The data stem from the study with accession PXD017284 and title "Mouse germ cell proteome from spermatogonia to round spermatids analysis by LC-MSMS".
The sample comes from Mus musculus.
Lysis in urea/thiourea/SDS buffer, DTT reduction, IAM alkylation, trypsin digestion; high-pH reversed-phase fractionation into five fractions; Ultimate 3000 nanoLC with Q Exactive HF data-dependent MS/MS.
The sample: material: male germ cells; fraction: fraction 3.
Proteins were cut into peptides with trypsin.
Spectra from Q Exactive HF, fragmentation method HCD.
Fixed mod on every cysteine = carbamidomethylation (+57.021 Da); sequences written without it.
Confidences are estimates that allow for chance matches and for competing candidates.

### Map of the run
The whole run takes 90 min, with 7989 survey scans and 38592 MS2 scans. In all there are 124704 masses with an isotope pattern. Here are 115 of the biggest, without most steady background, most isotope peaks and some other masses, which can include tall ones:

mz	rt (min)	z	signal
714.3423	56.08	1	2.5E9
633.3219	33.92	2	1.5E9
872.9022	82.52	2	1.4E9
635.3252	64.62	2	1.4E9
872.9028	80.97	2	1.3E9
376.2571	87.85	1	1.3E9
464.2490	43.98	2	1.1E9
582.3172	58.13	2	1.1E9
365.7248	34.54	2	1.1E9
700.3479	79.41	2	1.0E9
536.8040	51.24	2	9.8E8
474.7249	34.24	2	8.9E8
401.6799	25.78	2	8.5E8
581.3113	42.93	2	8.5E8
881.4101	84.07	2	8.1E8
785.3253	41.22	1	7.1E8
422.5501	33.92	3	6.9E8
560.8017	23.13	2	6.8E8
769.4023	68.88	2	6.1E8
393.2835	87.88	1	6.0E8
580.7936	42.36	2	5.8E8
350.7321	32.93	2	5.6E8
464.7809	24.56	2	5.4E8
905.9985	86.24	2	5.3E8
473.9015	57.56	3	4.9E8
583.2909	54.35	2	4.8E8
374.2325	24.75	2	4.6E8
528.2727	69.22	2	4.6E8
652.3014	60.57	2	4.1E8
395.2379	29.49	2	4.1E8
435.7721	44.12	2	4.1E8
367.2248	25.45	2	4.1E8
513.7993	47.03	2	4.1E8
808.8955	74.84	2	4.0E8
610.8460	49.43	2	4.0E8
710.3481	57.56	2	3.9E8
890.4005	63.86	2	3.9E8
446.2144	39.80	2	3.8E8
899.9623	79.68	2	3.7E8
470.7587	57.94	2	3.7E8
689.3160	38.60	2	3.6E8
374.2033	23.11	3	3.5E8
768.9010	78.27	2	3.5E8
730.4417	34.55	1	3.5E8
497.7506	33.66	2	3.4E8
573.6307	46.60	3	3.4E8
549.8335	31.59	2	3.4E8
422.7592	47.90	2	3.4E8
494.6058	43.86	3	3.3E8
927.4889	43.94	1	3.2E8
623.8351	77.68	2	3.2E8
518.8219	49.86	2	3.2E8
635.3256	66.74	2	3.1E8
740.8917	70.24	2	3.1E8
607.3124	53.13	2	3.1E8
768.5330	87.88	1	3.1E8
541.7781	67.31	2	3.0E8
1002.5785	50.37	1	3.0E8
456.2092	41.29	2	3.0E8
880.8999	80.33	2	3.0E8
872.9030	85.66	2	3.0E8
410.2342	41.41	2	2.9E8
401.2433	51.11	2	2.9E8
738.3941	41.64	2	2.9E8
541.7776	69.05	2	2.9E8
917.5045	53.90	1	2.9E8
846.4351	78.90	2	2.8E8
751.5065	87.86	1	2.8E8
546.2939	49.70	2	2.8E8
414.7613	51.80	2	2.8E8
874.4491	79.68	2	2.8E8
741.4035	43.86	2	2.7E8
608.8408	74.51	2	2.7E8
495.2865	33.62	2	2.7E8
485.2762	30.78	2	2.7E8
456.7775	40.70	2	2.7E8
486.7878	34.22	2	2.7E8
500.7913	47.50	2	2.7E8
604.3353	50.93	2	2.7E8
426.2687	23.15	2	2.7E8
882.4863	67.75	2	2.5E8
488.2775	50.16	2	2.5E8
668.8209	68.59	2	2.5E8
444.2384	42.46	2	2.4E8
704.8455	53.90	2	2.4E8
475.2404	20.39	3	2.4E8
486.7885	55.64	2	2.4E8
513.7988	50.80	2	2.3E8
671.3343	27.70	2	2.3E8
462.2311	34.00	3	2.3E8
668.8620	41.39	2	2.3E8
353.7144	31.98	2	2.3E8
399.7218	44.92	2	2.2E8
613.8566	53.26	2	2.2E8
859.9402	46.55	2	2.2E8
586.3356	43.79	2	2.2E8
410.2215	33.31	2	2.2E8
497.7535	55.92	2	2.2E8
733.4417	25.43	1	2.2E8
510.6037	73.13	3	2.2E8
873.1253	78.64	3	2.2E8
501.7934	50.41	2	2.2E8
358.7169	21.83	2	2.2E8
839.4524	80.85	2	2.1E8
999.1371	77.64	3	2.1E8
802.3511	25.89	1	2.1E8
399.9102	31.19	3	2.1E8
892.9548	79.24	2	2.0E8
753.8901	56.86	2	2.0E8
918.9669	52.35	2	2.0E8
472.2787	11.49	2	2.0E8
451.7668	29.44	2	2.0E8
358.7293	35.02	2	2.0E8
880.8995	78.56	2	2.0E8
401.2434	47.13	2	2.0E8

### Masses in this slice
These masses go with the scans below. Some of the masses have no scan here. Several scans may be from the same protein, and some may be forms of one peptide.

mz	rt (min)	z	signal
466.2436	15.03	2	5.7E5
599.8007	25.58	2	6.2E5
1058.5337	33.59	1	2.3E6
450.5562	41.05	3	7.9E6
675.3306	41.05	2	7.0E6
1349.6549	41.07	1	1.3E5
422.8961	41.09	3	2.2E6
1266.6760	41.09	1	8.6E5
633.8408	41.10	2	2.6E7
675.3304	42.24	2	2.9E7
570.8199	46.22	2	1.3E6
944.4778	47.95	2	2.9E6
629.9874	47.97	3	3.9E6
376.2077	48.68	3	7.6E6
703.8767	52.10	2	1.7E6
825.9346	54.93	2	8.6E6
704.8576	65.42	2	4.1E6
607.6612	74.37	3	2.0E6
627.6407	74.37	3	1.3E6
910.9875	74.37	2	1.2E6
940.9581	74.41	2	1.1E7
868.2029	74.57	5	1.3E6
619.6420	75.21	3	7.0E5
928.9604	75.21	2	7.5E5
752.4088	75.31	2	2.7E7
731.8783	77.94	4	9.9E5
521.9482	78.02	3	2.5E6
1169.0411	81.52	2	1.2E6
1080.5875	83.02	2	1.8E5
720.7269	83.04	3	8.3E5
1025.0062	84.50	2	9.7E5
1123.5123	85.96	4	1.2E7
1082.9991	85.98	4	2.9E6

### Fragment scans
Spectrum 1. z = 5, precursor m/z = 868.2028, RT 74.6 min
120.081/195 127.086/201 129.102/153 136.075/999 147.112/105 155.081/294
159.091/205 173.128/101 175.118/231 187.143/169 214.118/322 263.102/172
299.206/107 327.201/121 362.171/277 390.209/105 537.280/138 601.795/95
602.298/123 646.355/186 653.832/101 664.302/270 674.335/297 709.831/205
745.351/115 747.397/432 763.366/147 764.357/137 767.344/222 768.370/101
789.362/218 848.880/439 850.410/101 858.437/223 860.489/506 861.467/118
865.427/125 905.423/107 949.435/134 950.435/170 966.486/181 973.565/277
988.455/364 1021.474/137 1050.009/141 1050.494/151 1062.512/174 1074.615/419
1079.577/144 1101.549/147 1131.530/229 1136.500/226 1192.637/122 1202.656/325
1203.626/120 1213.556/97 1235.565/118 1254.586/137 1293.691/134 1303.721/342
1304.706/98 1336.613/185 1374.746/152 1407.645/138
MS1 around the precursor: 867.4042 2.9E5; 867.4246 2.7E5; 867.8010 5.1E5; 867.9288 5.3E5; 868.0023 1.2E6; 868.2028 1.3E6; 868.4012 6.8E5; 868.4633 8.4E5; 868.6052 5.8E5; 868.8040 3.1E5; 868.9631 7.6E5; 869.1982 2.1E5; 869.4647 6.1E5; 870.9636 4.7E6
Fragment assignments:
ion	m/z
y1	175.12
y3	390.21
y4	537.28
y5	674.34
y6	789.36
y8	988.46
y9	1101.55
y10++	601.80
y12++	709.83
y13++	767.34
y14++	848.88
y15++	905.42
b2	155.08
b8	763.37
b10	949.44
b11	1062.51
b20++	1021.47
b21++	1050.01
b22++	1131.53
y23-H2O++	1336.61
b8-H2O	745.35
b24-H2O++	1254.59
a2	127.09
internal VN	214.12
F immonium	120.08
Y immonium	136.08
W immonium	159.09
y10++ M+1	602.30
b10 M+1	950.44
Proposed peptide: GPVGDSHLGEIWVNSPHTASGYYTIYDSETLQADHFNTR at M+2 [good, 95%]

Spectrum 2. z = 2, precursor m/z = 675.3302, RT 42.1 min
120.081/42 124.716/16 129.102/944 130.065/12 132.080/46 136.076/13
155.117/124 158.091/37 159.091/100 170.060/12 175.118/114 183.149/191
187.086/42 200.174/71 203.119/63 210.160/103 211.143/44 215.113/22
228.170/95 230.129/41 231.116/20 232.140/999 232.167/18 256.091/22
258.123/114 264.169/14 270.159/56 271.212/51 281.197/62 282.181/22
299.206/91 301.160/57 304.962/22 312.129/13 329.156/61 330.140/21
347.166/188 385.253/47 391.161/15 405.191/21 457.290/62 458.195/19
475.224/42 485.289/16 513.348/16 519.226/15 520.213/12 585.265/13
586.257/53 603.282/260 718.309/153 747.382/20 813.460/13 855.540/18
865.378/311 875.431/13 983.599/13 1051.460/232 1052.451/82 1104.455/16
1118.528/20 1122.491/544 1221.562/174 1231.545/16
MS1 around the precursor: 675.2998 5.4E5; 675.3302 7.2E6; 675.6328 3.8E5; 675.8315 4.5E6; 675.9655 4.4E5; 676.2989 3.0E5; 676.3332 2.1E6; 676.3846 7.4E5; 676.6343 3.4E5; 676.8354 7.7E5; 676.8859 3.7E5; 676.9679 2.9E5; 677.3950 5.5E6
Fragment assignments:
ion	m/z
y1	175.12
y2	232.14
y3	347.17
y4	475.22
y5	603.28
y6	718.31
y7	865.38
y8	1051.46
y9	1122.49
y10	1221.56
b2	228.17
b3	299.21
b4	485.29
b6	747.38
b7	875.43
b9	1118.53
y1-NH3	158.09
y2-NH3	215.11
y3-H2O	329.16
y3-NH3	330.14
y4-NH3	458.20
y5-NH3	586.26
b2-H2O	210.16
b2-NH3	211.14
b3-H2O	281.20
b3-NH3	282.18
a2	200.17
a3	271.21
a4	457.29
internal AW-CO	230.13
internal AW	258.12
internal FDQ	391.16
internal AWF	405.19
F immonium	120.08
W immonium	159.09
Proposed peptide: KVAWFDQQN[Deamidated]GR [firm, 99%]

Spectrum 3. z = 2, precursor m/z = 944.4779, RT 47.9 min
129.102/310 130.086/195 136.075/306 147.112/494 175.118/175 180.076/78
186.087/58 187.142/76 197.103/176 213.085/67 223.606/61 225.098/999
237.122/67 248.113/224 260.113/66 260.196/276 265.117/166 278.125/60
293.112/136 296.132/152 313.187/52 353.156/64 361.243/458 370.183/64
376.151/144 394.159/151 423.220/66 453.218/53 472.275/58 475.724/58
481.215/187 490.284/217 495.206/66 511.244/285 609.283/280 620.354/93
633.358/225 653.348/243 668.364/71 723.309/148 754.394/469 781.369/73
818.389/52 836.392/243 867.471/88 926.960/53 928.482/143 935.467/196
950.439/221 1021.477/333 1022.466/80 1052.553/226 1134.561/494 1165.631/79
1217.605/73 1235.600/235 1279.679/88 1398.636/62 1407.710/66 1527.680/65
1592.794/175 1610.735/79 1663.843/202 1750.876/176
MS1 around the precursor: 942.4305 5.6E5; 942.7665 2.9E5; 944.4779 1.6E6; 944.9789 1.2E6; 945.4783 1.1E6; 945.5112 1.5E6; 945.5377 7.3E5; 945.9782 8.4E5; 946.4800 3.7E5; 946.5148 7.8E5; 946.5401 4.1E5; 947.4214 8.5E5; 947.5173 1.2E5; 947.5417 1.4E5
Fragment assignments:
ion	m/z
y1	147.11
y2	260.20
y3	361.24
y4	490.28
y5	653.35
y6	754.39
y7	867.47
y9	1052.55
y10	1165.63
y11	1279.68
y14	1592.79
y15	1663.84
y16	1750.88
b2	225.10
b3	296.13
b4	353.16
b5	481.22
b7	723.31
b8	836.39
b9	950.44
b9++	475.72
b10	1021.48
b10++	511.24
b11	1134.56
b12	1235.60
y1-H2O	129.10
y1-NH3	130.09
y4-H2O	472.28
b3-H2O	278.13
b8-H2O	818.39
b12-H2O	1217.61
b15-H2O	1610.74
a2	197.10
a5	453.22
parent-H2O++	935.47
internal GQ	186.09
internal TY-CO	237.12
internal TY	265.12
internal YE	293.11
internal TYE-H2O	376.15
internal TYE	394.16
internal TYET	495.21
Y immonium	136.08
Proposed peptide: HSAGQQNLNAITYETLK [firm, 99%]

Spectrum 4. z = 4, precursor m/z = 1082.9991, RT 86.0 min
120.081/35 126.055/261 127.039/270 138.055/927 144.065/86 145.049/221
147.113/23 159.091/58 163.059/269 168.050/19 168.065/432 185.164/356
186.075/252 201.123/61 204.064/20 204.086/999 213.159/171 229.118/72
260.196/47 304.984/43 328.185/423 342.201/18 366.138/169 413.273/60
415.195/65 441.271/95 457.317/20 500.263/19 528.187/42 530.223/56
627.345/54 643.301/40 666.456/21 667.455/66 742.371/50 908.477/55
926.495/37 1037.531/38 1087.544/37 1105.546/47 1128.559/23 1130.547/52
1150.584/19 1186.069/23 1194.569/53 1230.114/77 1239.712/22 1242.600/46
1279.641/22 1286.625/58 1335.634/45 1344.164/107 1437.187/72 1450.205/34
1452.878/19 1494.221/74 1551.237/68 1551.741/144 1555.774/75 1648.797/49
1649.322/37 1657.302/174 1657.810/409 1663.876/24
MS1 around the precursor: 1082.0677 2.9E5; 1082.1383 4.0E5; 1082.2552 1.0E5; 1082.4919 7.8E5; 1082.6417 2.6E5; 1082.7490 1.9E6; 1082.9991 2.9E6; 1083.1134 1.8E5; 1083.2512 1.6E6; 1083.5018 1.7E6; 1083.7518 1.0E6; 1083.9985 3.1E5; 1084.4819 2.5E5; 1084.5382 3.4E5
Fragment assignments:
ion	m/z
y1	147.11
y2	260.20
y7	908.48
y8	1037.53
y10	1279.64
y19++	1128.56
y21++	1242.60
y22++	1335.63
b2	213.16
b3	328.19
b4	441.27
b5	627.35
b6	742.37
b8	926.50
y4-H2O	500.26
a2	185.16
a4	413.27
ox HexNAc fragment	138.06
ox HexNAc fragment	144.07
ox HexNAc-2H2O	168.07
ox HexNAc-H2O	186.08
ox HexNAc	204.09
ox HexHexNAc	366.14
ox Hex2HexNAc	528.19
Y0++	1555.77
Y1++	1657.30
internal ID-CO	201.12
internal ID	229.12
internal IDL	342.20
internal DLW	415.20
internal DLWD	530.22
F immonium	120.08
W immonium	159.09
Y1++ M+1	1657.81
Proposed peptide: VIDLWDLAQSAN[Glycan:HexNAc2Hex5]FTEKELESFREELK at M+2 [good, 90%]

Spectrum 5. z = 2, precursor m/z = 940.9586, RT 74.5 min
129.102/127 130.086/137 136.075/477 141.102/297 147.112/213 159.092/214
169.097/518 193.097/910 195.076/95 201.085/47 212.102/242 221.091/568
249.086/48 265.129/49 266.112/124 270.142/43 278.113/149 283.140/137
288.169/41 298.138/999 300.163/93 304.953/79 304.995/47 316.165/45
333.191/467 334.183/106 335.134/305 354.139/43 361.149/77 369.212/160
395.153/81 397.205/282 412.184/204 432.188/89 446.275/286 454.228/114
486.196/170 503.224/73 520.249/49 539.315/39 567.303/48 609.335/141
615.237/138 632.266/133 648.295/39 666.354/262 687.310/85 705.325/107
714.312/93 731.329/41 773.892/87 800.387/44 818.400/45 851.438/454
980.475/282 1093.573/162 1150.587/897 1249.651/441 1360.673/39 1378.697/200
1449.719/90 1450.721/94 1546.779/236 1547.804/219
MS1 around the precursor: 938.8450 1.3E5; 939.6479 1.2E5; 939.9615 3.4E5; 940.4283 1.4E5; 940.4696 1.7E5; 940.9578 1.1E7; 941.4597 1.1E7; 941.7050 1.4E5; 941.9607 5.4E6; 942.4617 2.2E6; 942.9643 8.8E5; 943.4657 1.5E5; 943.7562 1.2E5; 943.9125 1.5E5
Fragment assignments:
ion	m/z
y1	147.11
y2	333.19
y3	446.28
y4	609.34
y5	666.35
y7	851.44
y8	980.48
y9	1093.57
y10	1150.59
y11	1249.65
y12	1378.70
y13	1449.72
y14	1546.78
y14++	773.89
b2	221.09
b3	335.13
b4	432.19
b5	503.22
b6	632.27
b7	731.33
y1-H2O	129.10
y1-NH3	130.09
y2-NH3	316.17
y12-H2O	1360.67
b5-NH3	486.20
b6-NH3	615.24
b7-NH3	714.31
a2	193.10
internal PA-CO	141.10
internal PA	169.10
internal AE	201.09
internal NP	212.10
internal YN	278.11
internal NPA	283.14
internal PAE	298.14
internal PAEV	397.21
internal NPAE	412.18
internal PAEVG	454.23
Y immonium	136.08
W immonium	159.09
y13 M+1	1450.72
Proposed peptide: GYNPAEVGLEGQGYLWK [firm, 99%]

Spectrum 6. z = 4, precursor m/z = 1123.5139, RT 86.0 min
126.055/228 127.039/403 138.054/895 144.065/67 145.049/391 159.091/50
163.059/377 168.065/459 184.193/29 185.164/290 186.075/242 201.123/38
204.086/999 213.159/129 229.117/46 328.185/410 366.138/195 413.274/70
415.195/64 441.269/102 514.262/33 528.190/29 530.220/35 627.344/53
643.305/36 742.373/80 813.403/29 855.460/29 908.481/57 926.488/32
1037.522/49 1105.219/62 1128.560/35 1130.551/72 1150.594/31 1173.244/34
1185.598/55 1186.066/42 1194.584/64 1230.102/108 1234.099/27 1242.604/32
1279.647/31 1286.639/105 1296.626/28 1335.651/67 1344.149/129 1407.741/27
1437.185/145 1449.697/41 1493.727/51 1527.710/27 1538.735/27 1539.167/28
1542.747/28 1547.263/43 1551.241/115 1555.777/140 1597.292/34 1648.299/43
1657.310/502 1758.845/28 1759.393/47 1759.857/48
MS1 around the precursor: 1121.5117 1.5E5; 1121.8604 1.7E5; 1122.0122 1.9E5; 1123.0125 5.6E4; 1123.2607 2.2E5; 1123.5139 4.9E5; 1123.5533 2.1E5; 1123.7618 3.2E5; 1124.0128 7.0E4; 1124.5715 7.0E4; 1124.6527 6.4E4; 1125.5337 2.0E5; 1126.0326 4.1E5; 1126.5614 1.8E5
Fragment assignments:
ion	m/z
y7	908.48
y8	1037.52
y10	1279.65
y11	1407.74
y19++	1128.56
y21++	1242.60
y22++	1335.65
y24++	1449.70
b2	213.16
b3	328.19
b4	441.27
b5	627.34
b6	742.37
b7	855.46
b8	926.49
y21-NH3++	1234.10
a2	185.16
a4	413.27
ox HexNAc fragment	138.05
ox HexNAc fragment	144.07
ox HexNAc-2H2O	168.07
ox HexNAc-H2O	186.08
ox HexNAc	204.09
ox HexHexNAc	366.14
ox Hex2HexNAc	528.19
Y1+++	1105.22
Y0++	1555.78
Y1++	1657.31
Y2++	1758.85
internal ID-CO	201.12
internal ID	229.12
internal DLW	415.20
internal DLWD	530.22
W immonium	159.09
Proposed peptide: VIDLWDLAQSAN[Glycan:HexNAc2Hex6]FTEKELESFREELK at M+2 [good, 90%]

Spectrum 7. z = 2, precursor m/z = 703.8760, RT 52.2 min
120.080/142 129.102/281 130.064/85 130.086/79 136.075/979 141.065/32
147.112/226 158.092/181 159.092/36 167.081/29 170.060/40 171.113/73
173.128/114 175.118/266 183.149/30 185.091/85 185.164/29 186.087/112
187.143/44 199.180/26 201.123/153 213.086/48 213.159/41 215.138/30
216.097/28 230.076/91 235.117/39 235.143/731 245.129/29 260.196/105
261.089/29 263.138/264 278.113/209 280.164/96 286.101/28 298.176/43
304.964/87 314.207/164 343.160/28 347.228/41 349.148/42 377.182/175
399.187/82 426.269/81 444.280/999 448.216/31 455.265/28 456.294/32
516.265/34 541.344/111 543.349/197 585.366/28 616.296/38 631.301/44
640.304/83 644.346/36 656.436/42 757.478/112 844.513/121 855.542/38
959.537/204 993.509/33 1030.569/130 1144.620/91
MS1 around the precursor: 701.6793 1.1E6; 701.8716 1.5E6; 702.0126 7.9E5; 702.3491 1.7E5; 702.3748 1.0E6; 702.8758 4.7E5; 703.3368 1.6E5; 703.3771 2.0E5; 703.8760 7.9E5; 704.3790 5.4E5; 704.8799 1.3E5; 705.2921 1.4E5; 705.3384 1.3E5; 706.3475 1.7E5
Fragment assignments:
ion	m/z
y1	147.11
y2	260.20
y3	347.23
y4	444.28
y5	543.35
y6	656.44
y7	757.48
y8	844.51
y9	959.54
y10	1030.57
y11	1144.62
b2	263.14
b3	377.18
b4	448.22
y1-H2O	129.10
y1-NH3	130.09
y4-H2O	426.27
b2-H2O	245.13
a2	235.14
internal NA-CO	158.09
internal PS-H2O	167.08
internal SL-CO	173.13
internal PS	185.09
internal IV-CO	185.16
internal NA	186.09
internal TI-CO	187.14
internal SL	201.12
internal IV	213.16
internal TI	215.14
internal YN	278.11
internal PSL-H2O	280.16
internal PSL	298.18
internal TIV	314.21
internal YNA	349.15
Y immonium	136.08
Proposed peptide: VYNAN[Deamidated]STIVPSLK [firm, 99%]

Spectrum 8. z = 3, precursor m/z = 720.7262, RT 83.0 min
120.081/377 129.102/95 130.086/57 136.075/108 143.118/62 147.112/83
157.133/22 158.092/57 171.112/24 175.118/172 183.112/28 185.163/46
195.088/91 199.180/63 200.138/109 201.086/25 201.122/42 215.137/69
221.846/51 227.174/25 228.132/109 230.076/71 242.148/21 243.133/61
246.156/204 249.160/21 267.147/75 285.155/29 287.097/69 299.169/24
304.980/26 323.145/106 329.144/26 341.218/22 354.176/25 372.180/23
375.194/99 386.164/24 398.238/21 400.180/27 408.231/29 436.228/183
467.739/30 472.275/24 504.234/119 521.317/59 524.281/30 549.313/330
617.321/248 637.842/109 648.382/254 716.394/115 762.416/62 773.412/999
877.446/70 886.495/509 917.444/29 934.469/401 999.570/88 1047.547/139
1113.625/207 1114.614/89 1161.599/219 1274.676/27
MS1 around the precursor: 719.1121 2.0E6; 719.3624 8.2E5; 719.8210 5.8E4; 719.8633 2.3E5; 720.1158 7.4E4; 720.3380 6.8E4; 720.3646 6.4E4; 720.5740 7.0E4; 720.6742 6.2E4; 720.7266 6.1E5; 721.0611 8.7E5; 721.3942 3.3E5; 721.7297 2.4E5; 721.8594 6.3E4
Fragment assignments:
ion	m/z
y1	175.12
y2	246.16
y3	375.19
y4	504.23
y5	617.32
y6	716.39
y7	773.41
y8	886.50
y9	999.57
y10	1113.63
b2	195.09
b3	323.15
b4	436.23
b5	549.31
b6	648.38
b7	762.42
b8	877.45
b9	934.47
b9++	467.74
b10	1047.55
b10++	524.28
b11	1161.60
b12	1274.68
b12++	637.84
y1-NH3	158.09
b9-NH3	917.44
a4	408.23
a5	521.32
internal GI-CO	143.12
internal GI	171.11
internal LI-CO	199.18
internal IN-CO	200.14
internal EA	201.09
internal LE-CO	215.14
internal LI	227.17
internal IN	228.13
internal ND	230.08
internal QL	242.15
internal LE	243.13
internal GIN	285.16
internal NDG	287.10
internal GQL	299.17
internal VND	329.14
internal INL	341.22
internal VNDG	386.16
internal GINL	398.24
internal NDGI	400.18
Proposed peptide: HGQLIVNDGINLLGVLEEAR [firm, 99%]

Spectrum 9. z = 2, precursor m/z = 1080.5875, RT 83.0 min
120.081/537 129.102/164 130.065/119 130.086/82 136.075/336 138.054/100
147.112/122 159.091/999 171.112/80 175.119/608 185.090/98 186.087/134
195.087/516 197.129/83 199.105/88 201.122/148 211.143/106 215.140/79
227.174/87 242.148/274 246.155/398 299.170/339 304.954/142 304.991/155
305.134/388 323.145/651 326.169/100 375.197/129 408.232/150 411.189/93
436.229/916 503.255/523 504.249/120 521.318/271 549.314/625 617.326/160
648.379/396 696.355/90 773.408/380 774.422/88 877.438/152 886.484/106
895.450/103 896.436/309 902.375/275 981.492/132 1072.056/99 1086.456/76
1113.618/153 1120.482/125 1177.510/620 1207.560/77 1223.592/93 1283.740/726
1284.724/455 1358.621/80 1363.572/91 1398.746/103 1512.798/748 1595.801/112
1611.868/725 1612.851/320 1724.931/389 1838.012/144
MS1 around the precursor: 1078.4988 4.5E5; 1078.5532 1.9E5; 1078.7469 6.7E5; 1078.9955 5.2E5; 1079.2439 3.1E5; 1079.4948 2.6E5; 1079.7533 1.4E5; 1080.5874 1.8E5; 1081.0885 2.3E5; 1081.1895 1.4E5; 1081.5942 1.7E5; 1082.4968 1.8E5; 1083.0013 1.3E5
The same neutral mass as scan 8, at another charge and at about the same time. Shared peaks include scan 8's b8, y1, y2, y3, y5, y7, y8 and y10.
Fragment assignments:
ion	m/z
y1	175.12
y2	246.16
y3	375.20
y4	504.25
y5	617.33
y7	773.41
y8	886.48
y10	1113.62
y12	1283.74
y13	1398.75
y14	1512.80
y15	1611.87
y16	1724.93
y17	1838.01
b2	195.09
b3	323.15
b4	436.23
b5	549.31
b6	648.38
b8	877.44
b3-H2O	305.13
a4	408.23
a5	521.32
internal GI	171.11
internal GQ	186.09
internal LI	227.17
internal QL	242.15
internal GQL	299.17
Proposed peptide: HGQLIVNDGINLLGVLEEAR [firm, 99%]

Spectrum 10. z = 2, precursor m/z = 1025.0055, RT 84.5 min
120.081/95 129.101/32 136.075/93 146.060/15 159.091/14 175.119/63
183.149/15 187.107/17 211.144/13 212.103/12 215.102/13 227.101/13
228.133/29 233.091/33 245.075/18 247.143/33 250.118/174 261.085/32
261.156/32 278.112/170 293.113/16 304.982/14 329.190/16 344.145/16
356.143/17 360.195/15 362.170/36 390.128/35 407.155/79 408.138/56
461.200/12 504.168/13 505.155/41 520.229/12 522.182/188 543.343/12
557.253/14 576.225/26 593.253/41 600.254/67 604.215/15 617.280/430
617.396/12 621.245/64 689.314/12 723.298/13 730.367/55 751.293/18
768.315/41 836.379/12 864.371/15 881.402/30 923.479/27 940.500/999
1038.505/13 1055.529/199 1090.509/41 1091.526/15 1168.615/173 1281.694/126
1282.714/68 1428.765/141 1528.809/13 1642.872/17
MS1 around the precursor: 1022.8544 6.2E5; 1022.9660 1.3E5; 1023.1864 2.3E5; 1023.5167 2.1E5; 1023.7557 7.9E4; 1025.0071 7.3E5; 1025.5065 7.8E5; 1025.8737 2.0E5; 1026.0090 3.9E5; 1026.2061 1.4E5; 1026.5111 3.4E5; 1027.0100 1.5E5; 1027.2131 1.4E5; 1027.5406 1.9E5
Fragment assignments:
ion	m/z
y1	175.12
y3	360.20
y4	520.23
y5	617.28
y6	730.37
y8	940.50
y9	1055.53
y10	1168.62
y11	1281.69
y12	1428.77
y14	1642.87
b2	278.11
b3	407.16
b4	522.18
b5	621.25
b6	768.32
b7	881.40
y5-NH3	600.25
y8-NH3	923.48
y9-NH3	1038.51
b2-NH3	261.09
b3-NH3	390.13
b4-H2O	504.17
b4-NH3	505.16
b6-NH3	751.29
b7-NH3	864.37
a2	250.12
a5	593.25
internal PL-CO	183.15
internal DV-CO	187.11
internal PL	211.14
internal DV	215.10
internal ED	245.08
internal VF	247.14
internal YE	293.11
internal EDV	344.15
internal DVF	362.17
internal YED	408.14
F immonium	120.08
Y immonium	136.08
Proposed peptide: NYEDVFLLDPLLPCGQR [firm, 99%]

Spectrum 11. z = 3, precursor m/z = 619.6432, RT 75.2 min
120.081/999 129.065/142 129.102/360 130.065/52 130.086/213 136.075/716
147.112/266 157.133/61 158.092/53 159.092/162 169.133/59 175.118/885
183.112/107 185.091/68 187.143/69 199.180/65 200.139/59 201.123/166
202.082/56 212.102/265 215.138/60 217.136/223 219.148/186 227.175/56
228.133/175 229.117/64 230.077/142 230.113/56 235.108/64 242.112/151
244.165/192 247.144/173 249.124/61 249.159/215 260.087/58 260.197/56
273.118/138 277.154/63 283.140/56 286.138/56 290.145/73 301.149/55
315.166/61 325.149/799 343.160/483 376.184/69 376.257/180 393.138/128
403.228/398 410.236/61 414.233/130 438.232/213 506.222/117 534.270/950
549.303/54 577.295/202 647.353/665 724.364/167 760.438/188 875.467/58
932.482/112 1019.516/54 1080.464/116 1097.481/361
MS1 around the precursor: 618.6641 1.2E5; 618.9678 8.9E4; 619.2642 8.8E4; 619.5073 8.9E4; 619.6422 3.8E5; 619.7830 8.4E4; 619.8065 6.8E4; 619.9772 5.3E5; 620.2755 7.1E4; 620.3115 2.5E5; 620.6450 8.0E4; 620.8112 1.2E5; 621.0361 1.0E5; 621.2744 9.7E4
Fragment assignments:
ion	m/z
y1	175.12
y2	290.15
y3	403.23
y4	534.27
y5	647.35
y6	760.44
y7	875.47
y7++	438.23
y8	932.48
y9	1019.52
b3	301.15
b4	414.23
b5	577.30
b6	724.36
b10	1097.48
y1-NH3	158.09
y2-NH3	273.12
b3-H2O	283.14
b10-NH3	1080.46
a5	549.30
internal LL-CO	199.18
internal DI-CO	201.12
internal NS	202.08
internal LL	227.18
internal DI	229.12
internal IY-CO	249.16
internal SGD	260.09
internal IY	277.15
internal GDI	286.14
F immonium	120.08
Y immonium	136.08
Proposed peptide: KGDIYFNSGDLLMIDR [firm, 99%]

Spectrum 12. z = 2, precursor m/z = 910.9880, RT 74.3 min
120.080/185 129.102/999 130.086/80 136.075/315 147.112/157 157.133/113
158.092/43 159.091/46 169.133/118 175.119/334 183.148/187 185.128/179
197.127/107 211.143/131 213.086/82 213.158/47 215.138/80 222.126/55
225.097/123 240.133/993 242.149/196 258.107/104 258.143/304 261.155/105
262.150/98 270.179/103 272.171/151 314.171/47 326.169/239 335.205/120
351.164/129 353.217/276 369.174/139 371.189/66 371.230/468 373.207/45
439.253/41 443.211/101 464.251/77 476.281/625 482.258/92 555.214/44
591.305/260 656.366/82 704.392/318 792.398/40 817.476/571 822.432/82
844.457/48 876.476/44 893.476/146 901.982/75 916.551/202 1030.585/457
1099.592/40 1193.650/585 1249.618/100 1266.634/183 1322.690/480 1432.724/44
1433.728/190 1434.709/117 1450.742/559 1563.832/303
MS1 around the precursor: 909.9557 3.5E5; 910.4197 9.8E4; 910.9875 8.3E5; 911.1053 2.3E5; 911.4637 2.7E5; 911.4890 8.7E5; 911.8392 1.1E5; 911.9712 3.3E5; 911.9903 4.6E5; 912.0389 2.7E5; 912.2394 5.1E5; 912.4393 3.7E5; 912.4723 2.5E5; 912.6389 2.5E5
Fragment assignments:
ion	m/z
y1	175.12
y2	262.15
y4	476.28
y5	591.31
y6	704.39
y7	817.48
y8	916.55
y9	1030.59
y10	1193.65
y11	1322.69
y12	1450.74
y13	1563.83
b2	258.14
b3	371.23
y1-NH3	158.09
y12-H2O	1432.72
y12-NH3	1433.73
b2-H2O	240.13
b3-H2O	353.22
b4-NH3	482.26
parent-H2O++	901.98
internal TL-H2O	197.13
internal VL	213.16
internal TL	215.14
internal IQ	242.15
internal QE	258.11
internal IQE	371.19
Y immonium	136.08
Proposed peptide: EKIQEYNVLLDTLSR [firm, 99%]

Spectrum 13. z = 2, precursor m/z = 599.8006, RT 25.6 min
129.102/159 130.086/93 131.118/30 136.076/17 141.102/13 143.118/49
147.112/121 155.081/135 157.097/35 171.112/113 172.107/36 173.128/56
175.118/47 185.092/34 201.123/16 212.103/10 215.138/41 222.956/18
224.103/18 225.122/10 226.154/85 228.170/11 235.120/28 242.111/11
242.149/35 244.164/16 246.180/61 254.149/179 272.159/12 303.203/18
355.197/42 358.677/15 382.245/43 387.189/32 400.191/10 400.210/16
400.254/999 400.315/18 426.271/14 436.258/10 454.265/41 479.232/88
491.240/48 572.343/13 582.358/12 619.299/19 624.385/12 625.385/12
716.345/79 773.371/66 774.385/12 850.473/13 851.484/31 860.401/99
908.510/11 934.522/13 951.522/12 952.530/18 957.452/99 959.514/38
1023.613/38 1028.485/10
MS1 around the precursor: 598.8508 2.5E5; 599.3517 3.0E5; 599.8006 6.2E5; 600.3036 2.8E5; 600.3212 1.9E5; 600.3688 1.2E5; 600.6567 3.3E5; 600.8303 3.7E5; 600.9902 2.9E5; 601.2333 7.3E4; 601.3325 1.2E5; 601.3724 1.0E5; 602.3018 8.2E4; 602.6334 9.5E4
Fragment assignments:
ion	m/z
y1	175.12
y5	491.24
y7	619.30
y8	716.35
y8++	358.68
y9	773.37
y9++	387.19
y10	860.40
y11	957.45
y11++	479.23
y12	1028.49
b2	171.11
b3	242.15
a2	143.12
internal GPG	212.10
internal PSG-H2O	224.10
internal PSG	242.11
Proposed peptide: VAAPSGPGAGGAMR [firm, 99%]

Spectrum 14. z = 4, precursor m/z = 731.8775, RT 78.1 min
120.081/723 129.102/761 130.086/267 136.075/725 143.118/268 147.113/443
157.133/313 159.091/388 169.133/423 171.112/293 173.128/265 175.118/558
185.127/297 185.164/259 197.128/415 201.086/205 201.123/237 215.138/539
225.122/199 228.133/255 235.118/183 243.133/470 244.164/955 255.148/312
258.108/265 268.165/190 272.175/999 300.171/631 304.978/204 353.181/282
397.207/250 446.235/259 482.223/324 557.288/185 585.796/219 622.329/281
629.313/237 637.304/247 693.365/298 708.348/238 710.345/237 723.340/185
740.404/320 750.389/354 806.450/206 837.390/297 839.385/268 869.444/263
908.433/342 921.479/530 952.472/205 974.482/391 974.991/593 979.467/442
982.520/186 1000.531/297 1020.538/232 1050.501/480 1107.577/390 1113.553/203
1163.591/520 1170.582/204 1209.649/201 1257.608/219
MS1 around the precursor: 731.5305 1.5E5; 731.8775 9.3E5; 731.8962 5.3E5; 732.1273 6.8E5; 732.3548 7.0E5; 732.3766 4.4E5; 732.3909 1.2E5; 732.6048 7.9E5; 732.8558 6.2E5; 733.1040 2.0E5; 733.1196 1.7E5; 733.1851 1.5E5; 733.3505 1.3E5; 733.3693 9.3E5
Fragment assignments:
ion	m/z
y1	175.12
y6	740.40
y7	869.44
y9	1113.55
y10	1170.58
y10++	585.80
y11	1257.61
y11++	629.31
y13++	708.35
b2	171.11
b3	228.13
b6	557.29
b10	1000.53
b10-H2O	982.52
a2	143.12
internal PVA	268.17
internal PVAE	397.21
F immonium	120.08
Proposed peptide: GLGSELKDSIPVAELSASGPFESHDLLR [good, 90%]

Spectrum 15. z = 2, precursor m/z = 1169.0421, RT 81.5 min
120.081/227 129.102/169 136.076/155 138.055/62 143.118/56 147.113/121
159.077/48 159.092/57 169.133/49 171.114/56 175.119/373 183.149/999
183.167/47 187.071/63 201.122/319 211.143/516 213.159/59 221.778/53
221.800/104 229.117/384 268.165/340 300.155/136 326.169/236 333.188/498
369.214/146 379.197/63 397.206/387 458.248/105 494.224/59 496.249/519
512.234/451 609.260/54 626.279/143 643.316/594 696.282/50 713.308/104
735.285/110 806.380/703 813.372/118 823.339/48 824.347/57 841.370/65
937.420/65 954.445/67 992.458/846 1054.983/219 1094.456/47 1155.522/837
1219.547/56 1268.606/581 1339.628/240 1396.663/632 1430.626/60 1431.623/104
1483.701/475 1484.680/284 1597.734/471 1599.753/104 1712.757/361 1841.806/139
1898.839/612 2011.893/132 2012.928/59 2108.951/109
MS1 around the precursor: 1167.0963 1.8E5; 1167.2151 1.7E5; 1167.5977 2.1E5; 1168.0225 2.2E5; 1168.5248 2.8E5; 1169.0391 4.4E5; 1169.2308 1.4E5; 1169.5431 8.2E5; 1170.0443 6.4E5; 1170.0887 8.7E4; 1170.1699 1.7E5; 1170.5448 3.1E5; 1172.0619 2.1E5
Fragment assignments:
ion	m/z
y1	175.12
y3	333.19
y4	496.25
y5	643.32
y6	806.38
y7	992.46
y8	1155.52
y9	1268.61
y10	1339.63
y11	1396.66
y12	1483.70
y13	1597.73
y14	1712.76
y16	1898.84
y17	2011.89
y18	2108.95
y18++	1054.98
b2	229.12
b3	326.17
a2	201.12
internal LG-CO	143.12
internal GT	159.08
internal LG	171.11
internal PL-CO	183.15
internal GE	187.07
internal PL	211.14
internal PLG	268.17
internal LGE	300.16
internal EPLG	397.21
internal PLGED	512.23
internal PLGEDN	626.28
F immonium	120.08
Y immonium	136.08
W immonium	159.09
Proposed peptide: VEPLGEDNSGALYWYFYGTR [firm, 99%]

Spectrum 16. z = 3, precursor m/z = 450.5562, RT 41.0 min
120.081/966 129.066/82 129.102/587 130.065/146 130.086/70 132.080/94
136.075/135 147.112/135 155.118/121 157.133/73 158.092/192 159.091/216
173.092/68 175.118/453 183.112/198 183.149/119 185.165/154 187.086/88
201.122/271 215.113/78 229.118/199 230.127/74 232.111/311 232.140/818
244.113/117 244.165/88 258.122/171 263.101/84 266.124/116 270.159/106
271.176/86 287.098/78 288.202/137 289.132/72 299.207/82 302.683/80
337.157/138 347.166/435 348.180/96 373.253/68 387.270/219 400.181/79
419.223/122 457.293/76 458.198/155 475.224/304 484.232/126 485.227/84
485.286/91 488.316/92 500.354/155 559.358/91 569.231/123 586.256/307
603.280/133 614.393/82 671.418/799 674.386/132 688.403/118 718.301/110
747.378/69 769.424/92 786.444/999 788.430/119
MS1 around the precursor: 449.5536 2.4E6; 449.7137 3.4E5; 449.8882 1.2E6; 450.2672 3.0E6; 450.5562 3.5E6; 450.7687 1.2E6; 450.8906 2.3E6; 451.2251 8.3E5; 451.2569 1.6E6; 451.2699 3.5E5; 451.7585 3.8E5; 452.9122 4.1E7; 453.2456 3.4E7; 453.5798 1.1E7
The same neutral mass as scan 2, at another charge. Recurring here: that scan's b4, b6, y1, y2, y3, y4, y5 and y6.
Fragment assignments:
ion	m/z
y1	175.12
y2	232.14
y3	347.17
y4	475.22
y5	603.28
y6	718.30
b3	299.21
b4	485.29
b6	747.38
y1-NH3	158.09
y2-NH3	215.11
y4-NH3	458.20
y5-NH3	586.26
a4	457.29
F immonium	120.08
W immonium	159.09
Proposed peptide: KVAWFDQQN[Deamidated]GR [firm, 99%]

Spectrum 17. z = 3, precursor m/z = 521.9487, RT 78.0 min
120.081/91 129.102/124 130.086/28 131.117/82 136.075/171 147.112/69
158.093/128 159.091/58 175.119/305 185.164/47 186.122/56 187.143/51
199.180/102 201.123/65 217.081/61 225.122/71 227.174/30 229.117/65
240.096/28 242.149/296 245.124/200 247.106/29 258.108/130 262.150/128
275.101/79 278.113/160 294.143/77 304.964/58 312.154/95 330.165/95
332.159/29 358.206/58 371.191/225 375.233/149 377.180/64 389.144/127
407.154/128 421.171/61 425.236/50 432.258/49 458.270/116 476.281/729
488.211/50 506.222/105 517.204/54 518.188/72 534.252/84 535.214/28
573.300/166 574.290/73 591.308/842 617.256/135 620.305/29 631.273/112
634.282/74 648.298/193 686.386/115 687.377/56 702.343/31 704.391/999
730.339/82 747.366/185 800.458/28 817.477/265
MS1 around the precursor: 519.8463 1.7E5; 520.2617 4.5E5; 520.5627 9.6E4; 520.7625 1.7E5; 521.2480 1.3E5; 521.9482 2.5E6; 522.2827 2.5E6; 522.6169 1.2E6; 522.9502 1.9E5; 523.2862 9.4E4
Relative to scan 12, this peptide measures about 257.14 Da lighter. Shared peaks include that scan's y1, y2, y4, y5, y6 and y7.
Fragment assignments:
ion	m/z
y1	175.12
y2	262.15
y3	375.23
y4	476.28
y5	591.31
y6	704.39
y7	817.48
b2	242.15
b3	371.19
b4	534.25
b5	648.30
b6	747.37
y1-NH3	158.09
y2-NH3	245.12
y3-NH3	358.21
y4-H2O	458.27
y5-H2O	573.30
y6-H2O	686.39
b2-NH3	225.12
b5-NH3	631.27
b6-NH3	730.34
a5	620.31
internal LL-CO	199.18
internal LS	201.12
internal DT	217.08
internal LL	227.17
internal LD	229.12
internal QE-H2O	240.10
internal QE	258.11
internal YN	278.11
internal LDT-H2O	312.15
internal LDT	330.17
internal YNV	377.18
internal EYN-H2O	389.14
internal EYN	407.15
internal QEY	421.17
internal EYNV	506.22
internal QEYN	535.21
Y immonium	136.08
Proposed peptide: IQEYNVLLDTLSR [firm, 99%]

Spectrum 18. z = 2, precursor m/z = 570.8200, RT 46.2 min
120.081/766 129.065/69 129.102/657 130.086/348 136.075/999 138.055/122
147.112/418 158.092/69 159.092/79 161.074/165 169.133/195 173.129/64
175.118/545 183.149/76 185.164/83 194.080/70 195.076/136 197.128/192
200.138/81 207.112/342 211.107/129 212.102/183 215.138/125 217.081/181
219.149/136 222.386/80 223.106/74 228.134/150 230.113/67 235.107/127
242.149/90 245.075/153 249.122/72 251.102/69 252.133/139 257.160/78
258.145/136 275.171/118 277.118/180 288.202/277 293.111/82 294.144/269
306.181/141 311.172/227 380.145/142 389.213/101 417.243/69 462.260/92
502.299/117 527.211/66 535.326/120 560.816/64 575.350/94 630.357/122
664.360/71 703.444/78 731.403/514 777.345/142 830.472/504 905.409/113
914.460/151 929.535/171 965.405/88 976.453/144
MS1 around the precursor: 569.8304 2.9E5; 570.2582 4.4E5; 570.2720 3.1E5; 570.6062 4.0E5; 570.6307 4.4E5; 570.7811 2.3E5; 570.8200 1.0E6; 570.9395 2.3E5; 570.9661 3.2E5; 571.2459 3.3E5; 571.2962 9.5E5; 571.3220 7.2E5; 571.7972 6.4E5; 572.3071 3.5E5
Fragment assignments:
ion	m/z
y1	175.12
y3	389.21
y4	502.30
y5	630.36
y6	731.40
y7	830.47
y8	929.54
b2	212.10
b3	311.17
y1-NH3	158.09
b2-NH3	195.08
b3-NH3	294.14
Proposed peptide: NPVVTQLVDR [firm, 99%]

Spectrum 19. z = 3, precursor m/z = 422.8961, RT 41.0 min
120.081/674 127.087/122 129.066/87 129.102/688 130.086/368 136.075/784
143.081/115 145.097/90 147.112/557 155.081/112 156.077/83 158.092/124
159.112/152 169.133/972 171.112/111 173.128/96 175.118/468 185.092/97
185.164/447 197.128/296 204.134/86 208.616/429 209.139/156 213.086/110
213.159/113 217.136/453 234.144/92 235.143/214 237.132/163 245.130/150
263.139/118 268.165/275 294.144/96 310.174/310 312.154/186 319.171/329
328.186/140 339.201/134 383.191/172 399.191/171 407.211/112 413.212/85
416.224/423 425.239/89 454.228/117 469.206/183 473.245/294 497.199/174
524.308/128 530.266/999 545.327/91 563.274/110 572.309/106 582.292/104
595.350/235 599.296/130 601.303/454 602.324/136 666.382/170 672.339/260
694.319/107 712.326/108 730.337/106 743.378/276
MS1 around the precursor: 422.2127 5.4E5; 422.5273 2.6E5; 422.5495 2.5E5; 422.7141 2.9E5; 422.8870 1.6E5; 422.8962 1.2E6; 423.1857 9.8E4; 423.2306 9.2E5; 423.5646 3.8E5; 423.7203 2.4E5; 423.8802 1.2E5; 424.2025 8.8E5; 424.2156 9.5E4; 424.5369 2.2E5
Fragment assignments:
ion	m/z
y1	175.12
y3	319.17
y4	416.22
y4++	208.62
y5	473.25
y6	530.27
y7	601.30
y8	672.34
y9	743.38
b2	213.16
b3	328.19
b4	425.24
b5	524.31
b7	666.38
y1-NH3	158.09
y10-NH3++	413.21
b3-H2O	310.17
a2	185.16
internal PVA	268.17
internal VDP	312.15
internal PVAA	339.20
internal DPVA	383.19
Proposed peptide: LVDPVAAAGGPGSR [firm, 99%]

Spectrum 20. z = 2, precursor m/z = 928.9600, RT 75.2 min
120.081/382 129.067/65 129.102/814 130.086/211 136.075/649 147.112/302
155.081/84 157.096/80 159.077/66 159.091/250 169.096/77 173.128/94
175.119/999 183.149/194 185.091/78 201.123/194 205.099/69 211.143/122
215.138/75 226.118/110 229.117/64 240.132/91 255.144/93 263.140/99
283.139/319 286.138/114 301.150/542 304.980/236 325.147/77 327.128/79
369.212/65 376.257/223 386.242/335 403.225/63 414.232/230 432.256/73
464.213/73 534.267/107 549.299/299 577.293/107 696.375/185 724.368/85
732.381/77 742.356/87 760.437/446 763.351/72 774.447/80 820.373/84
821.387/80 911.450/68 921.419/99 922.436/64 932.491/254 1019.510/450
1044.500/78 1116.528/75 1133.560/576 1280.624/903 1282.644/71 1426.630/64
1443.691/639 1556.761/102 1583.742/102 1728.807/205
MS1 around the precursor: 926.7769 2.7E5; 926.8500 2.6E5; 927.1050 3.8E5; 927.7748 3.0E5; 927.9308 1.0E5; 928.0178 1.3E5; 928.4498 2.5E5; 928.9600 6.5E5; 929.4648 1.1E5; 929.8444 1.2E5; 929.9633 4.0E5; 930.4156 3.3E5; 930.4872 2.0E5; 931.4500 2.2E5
The same neutral mass as scan 11, at another charge and at about the same time. Shared peaks include that scan's b5, b6, y1, y3, y4, y6, y8 and y9.
Fragment assignments:
ion	m/z
y1	175.12
y3	403.23
y4	534.27
y6	760.44
y8	932.49
y9	1019.51
y10	1133.56
y11	1280.62
y12	1443.69
y13	1556.76
y15	1728.81
b3	301.15
b4	414.23
b5	577.29
b6	724.37
y10-NH3	1116.53
b2-NH3	169.10
b3-H2O	283.14
b7-NH3	821.39
a5	549.30
internal DI-CO	201.12
internal DI	229.12
internal GDI	286.14
F immonium	120.08
Y immonium	136.08
Proposed peptide: KGDIYFNSGDLLMIDR [firm, 99%]

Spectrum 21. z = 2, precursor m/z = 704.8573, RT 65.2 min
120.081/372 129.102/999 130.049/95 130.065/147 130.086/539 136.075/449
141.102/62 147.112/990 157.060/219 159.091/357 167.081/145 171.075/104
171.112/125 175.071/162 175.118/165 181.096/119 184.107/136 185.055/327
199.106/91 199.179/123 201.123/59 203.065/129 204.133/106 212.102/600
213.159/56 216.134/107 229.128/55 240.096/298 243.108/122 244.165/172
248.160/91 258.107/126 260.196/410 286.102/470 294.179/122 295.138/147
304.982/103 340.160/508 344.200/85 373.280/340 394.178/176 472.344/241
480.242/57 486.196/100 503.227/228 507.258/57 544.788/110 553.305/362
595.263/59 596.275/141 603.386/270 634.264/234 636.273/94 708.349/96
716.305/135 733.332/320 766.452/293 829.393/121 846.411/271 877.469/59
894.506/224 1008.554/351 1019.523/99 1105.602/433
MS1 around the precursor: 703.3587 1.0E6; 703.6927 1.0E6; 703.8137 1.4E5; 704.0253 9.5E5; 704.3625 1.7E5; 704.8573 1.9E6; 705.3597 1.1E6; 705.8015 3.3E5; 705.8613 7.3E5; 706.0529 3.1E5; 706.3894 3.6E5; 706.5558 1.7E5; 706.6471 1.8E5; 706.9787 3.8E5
Fragment assignments:
ion	m/z
y1	147.11
y2	260.20
y3	373.28
y4	472.34
y5	603.39
y6	766.45
y7	894.51
y8	1008.55
y9	1105.60
y9++	553.31
b2	203.07
y1-H2O	129.10
y1-NH3	130.09
y9-NH3++	544.79
b2-H2O	185.06
b3-H2O	286.10
a2	175.07
internal TP-CO	171.11
internal TP-H2O	181.10
internal PN-CO	184.11
internal TP	199.11
internal PN	212.10
internal VL	213.16
internal NQ	243.11
internal PNQ	340.16
internal MVL	344.20
internal YMV	394.18
internal YMVL	507.26
internal PNQYM	634.26
internal PNQYMV	733.33
Y immonium	136.08
Proposed peptide: DSTPNQYMVLIK [firm, 99%]

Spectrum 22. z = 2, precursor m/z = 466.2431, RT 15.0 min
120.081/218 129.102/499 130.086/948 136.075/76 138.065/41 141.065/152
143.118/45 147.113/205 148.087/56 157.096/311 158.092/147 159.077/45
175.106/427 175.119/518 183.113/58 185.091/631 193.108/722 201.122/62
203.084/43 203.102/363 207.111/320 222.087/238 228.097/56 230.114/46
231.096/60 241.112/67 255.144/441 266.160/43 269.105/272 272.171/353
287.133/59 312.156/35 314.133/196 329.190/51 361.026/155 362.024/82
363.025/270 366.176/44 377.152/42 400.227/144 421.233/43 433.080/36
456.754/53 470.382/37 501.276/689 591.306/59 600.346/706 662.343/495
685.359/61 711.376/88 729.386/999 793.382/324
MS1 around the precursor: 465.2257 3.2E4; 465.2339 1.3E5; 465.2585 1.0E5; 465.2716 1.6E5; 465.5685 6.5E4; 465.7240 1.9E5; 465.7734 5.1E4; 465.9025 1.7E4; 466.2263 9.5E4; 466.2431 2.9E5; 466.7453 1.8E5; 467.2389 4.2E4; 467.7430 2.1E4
Fragment assignments:
ion	m/z
y1	175.12
y2	272.17
y3	400.23
y4	501.28
y5	600.35
y6	729.39
b2	203.10
y1-NH3	158.09
y2-NH3	255.14
y6-H2O	711.38
b2-H2O	185.09
b3-H2O	314.13
a2	175.11
internal VT-H2O	183.11
internal VT	201.12
internal TQ	230.11
internal TE	231.10
Proposed peptide: TTEVTQPR [firm, 99%]

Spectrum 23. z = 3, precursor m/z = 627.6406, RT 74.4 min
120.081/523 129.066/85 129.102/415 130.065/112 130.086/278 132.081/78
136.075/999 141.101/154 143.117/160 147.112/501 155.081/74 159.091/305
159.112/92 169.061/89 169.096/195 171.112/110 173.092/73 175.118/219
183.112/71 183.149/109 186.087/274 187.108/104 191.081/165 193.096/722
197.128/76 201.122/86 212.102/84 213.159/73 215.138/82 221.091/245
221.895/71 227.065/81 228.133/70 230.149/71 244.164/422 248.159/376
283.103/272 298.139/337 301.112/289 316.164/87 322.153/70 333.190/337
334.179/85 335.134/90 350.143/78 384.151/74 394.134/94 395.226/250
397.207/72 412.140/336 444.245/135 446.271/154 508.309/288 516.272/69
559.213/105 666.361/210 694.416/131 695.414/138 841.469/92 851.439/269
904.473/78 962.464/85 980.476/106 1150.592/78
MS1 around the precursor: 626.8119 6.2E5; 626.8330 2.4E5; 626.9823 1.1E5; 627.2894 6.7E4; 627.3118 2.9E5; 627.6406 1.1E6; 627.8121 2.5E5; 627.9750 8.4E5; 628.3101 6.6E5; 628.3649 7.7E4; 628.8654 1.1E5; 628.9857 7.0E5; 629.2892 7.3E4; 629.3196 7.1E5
Same neutral mass as scan 5, in a different charge state and at about the same time. Recurring here: that scan's b3, y1, y2, y3, y5, y7, y8 and y10.
Fragment assignments:
ion	m/z
y1	147.11
y2	333.19
y3	446.27
y5	666.36
y7	851.44
y8	980.48
y10	1150.59
b2	221.09
b3	335.13
y1-H2O	129.10
y1-NH3	130.09
y2-NH3	316.16
y8-H2O	962.46
a2	193.10
internal PAE	298.14
internal PAEV	397.21
Y immonium	136.08
W immonium	159.09
Proposed peptide: GYNPAEVGLEGQGYLWK [firm, 99%]

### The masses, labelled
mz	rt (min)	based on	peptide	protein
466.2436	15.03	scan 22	TTEVTQPR	Gtf2i
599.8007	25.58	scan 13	VAAPSGPGAGGAMR	Kctd9
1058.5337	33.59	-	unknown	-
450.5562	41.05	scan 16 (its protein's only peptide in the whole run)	KVAWFDQQN[Deamidated]GR	H1f10 (rests on one peptide)
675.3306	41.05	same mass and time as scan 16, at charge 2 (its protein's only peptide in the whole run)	KVAWFDQQN[Deamidated]GR	H1f10 (rests on one peptide)
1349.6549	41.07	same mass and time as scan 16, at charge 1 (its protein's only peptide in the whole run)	KVAWFDQQN[Deamidated]GR	H1f10 (rests on one peptide)
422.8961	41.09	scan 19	LVDPVAAAGGPGSR	Cd2bp2
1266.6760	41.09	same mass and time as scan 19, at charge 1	LVDPVAAAGGPGSR	Cd2bp2
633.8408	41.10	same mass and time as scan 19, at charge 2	LVDPVAAAGGPGSR	Cd2bp2
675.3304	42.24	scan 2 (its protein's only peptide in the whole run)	KVAWFDQQN[Deamidated]GR	H1f10 (rests on one peptide)
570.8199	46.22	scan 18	NPVVTQLVDR	Cpd
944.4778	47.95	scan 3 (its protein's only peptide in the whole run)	HSAGQQNLNAITYETLK	Crcp (rests on one peptide)
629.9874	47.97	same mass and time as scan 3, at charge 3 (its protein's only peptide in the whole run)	HSAGQQNLNAITYETLK	Crcp (rests on one peptide)
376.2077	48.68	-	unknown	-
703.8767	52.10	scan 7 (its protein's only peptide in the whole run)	VYNAN[Deamidated]STIVPSLK	Aaas (rests on one peptide)
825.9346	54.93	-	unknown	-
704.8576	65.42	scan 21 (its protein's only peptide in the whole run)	DSTPNQYMVLIK	Brap (rests on one peptide)
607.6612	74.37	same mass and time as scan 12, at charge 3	EKIQEYNVLLDTLSR	Lrpap1
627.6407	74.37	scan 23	GYNPAEVGLEGQGYLWK	Eif2b5
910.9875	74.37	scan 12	EKIQEYNVLLDTLSR	Lrpap1
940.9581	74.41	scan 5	GYNPAEVGLEGQGYLWK	Eif2b5
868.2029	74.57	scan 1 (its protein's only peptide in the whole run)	GPVGDSHLGEIWVNSPHTASGYYTIYDSETLQADHFNTR at M+2	Dip2b (rests on one peptide)
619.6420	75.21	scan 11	KGDIYFNSGDLLMIDR	Slc27a2
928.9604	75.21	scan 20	KGDIYFNSGDLLMIDR	Slc27a2
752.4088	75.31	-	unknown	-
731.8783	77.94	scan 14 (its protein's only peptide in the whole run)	GLGSELKDSIPVAELSASGPFESHDLLR	Pomp (rests on one peptide)
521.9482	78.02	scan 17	IQEYNVLLDTLSR	Lrpap1
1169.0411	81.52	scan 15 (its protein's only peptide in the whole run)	VEPLGEDNSGALYWYFYGTR	Cecr2 (rests on one peptide)
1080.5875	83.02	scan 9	HGQLIVNDGINLLGVLEEAR	Kctd9
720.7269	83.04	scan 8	HGQLIVNDGINLLGVLEEAR	Kctd9
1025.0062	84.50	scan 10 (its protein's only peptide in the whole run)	NYEDVFLLDPLLPCGQR	Sap25 (rests on one peptide)
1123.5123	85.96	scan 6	VIDLWDLAQSAN[Glycan:HexNAc2Hex6]FTEKELESFREELK at M+2	Lrpap1
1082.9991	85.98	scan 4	VIDLWDLAQSAN[Glycan:HexNAc2Hex5]FTEKELESFREELK at M+2	Lrpap1

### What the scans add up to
- Scans 4, 6, 12 and 17: 3 peptides of Alpha-2-macroglobulin receptor-associated protein (Lrpap1, P55302). These scans cover residues 184-198 and 260-285 of its 360 residues.
- Scans 8, 9 and 13: 2 peptides of BTB/POZ domain-containing protein KCTD9 (Kctd9, A0AA74KUV6). These scans cover residues 29-42 and 194-213 of its 429 residues.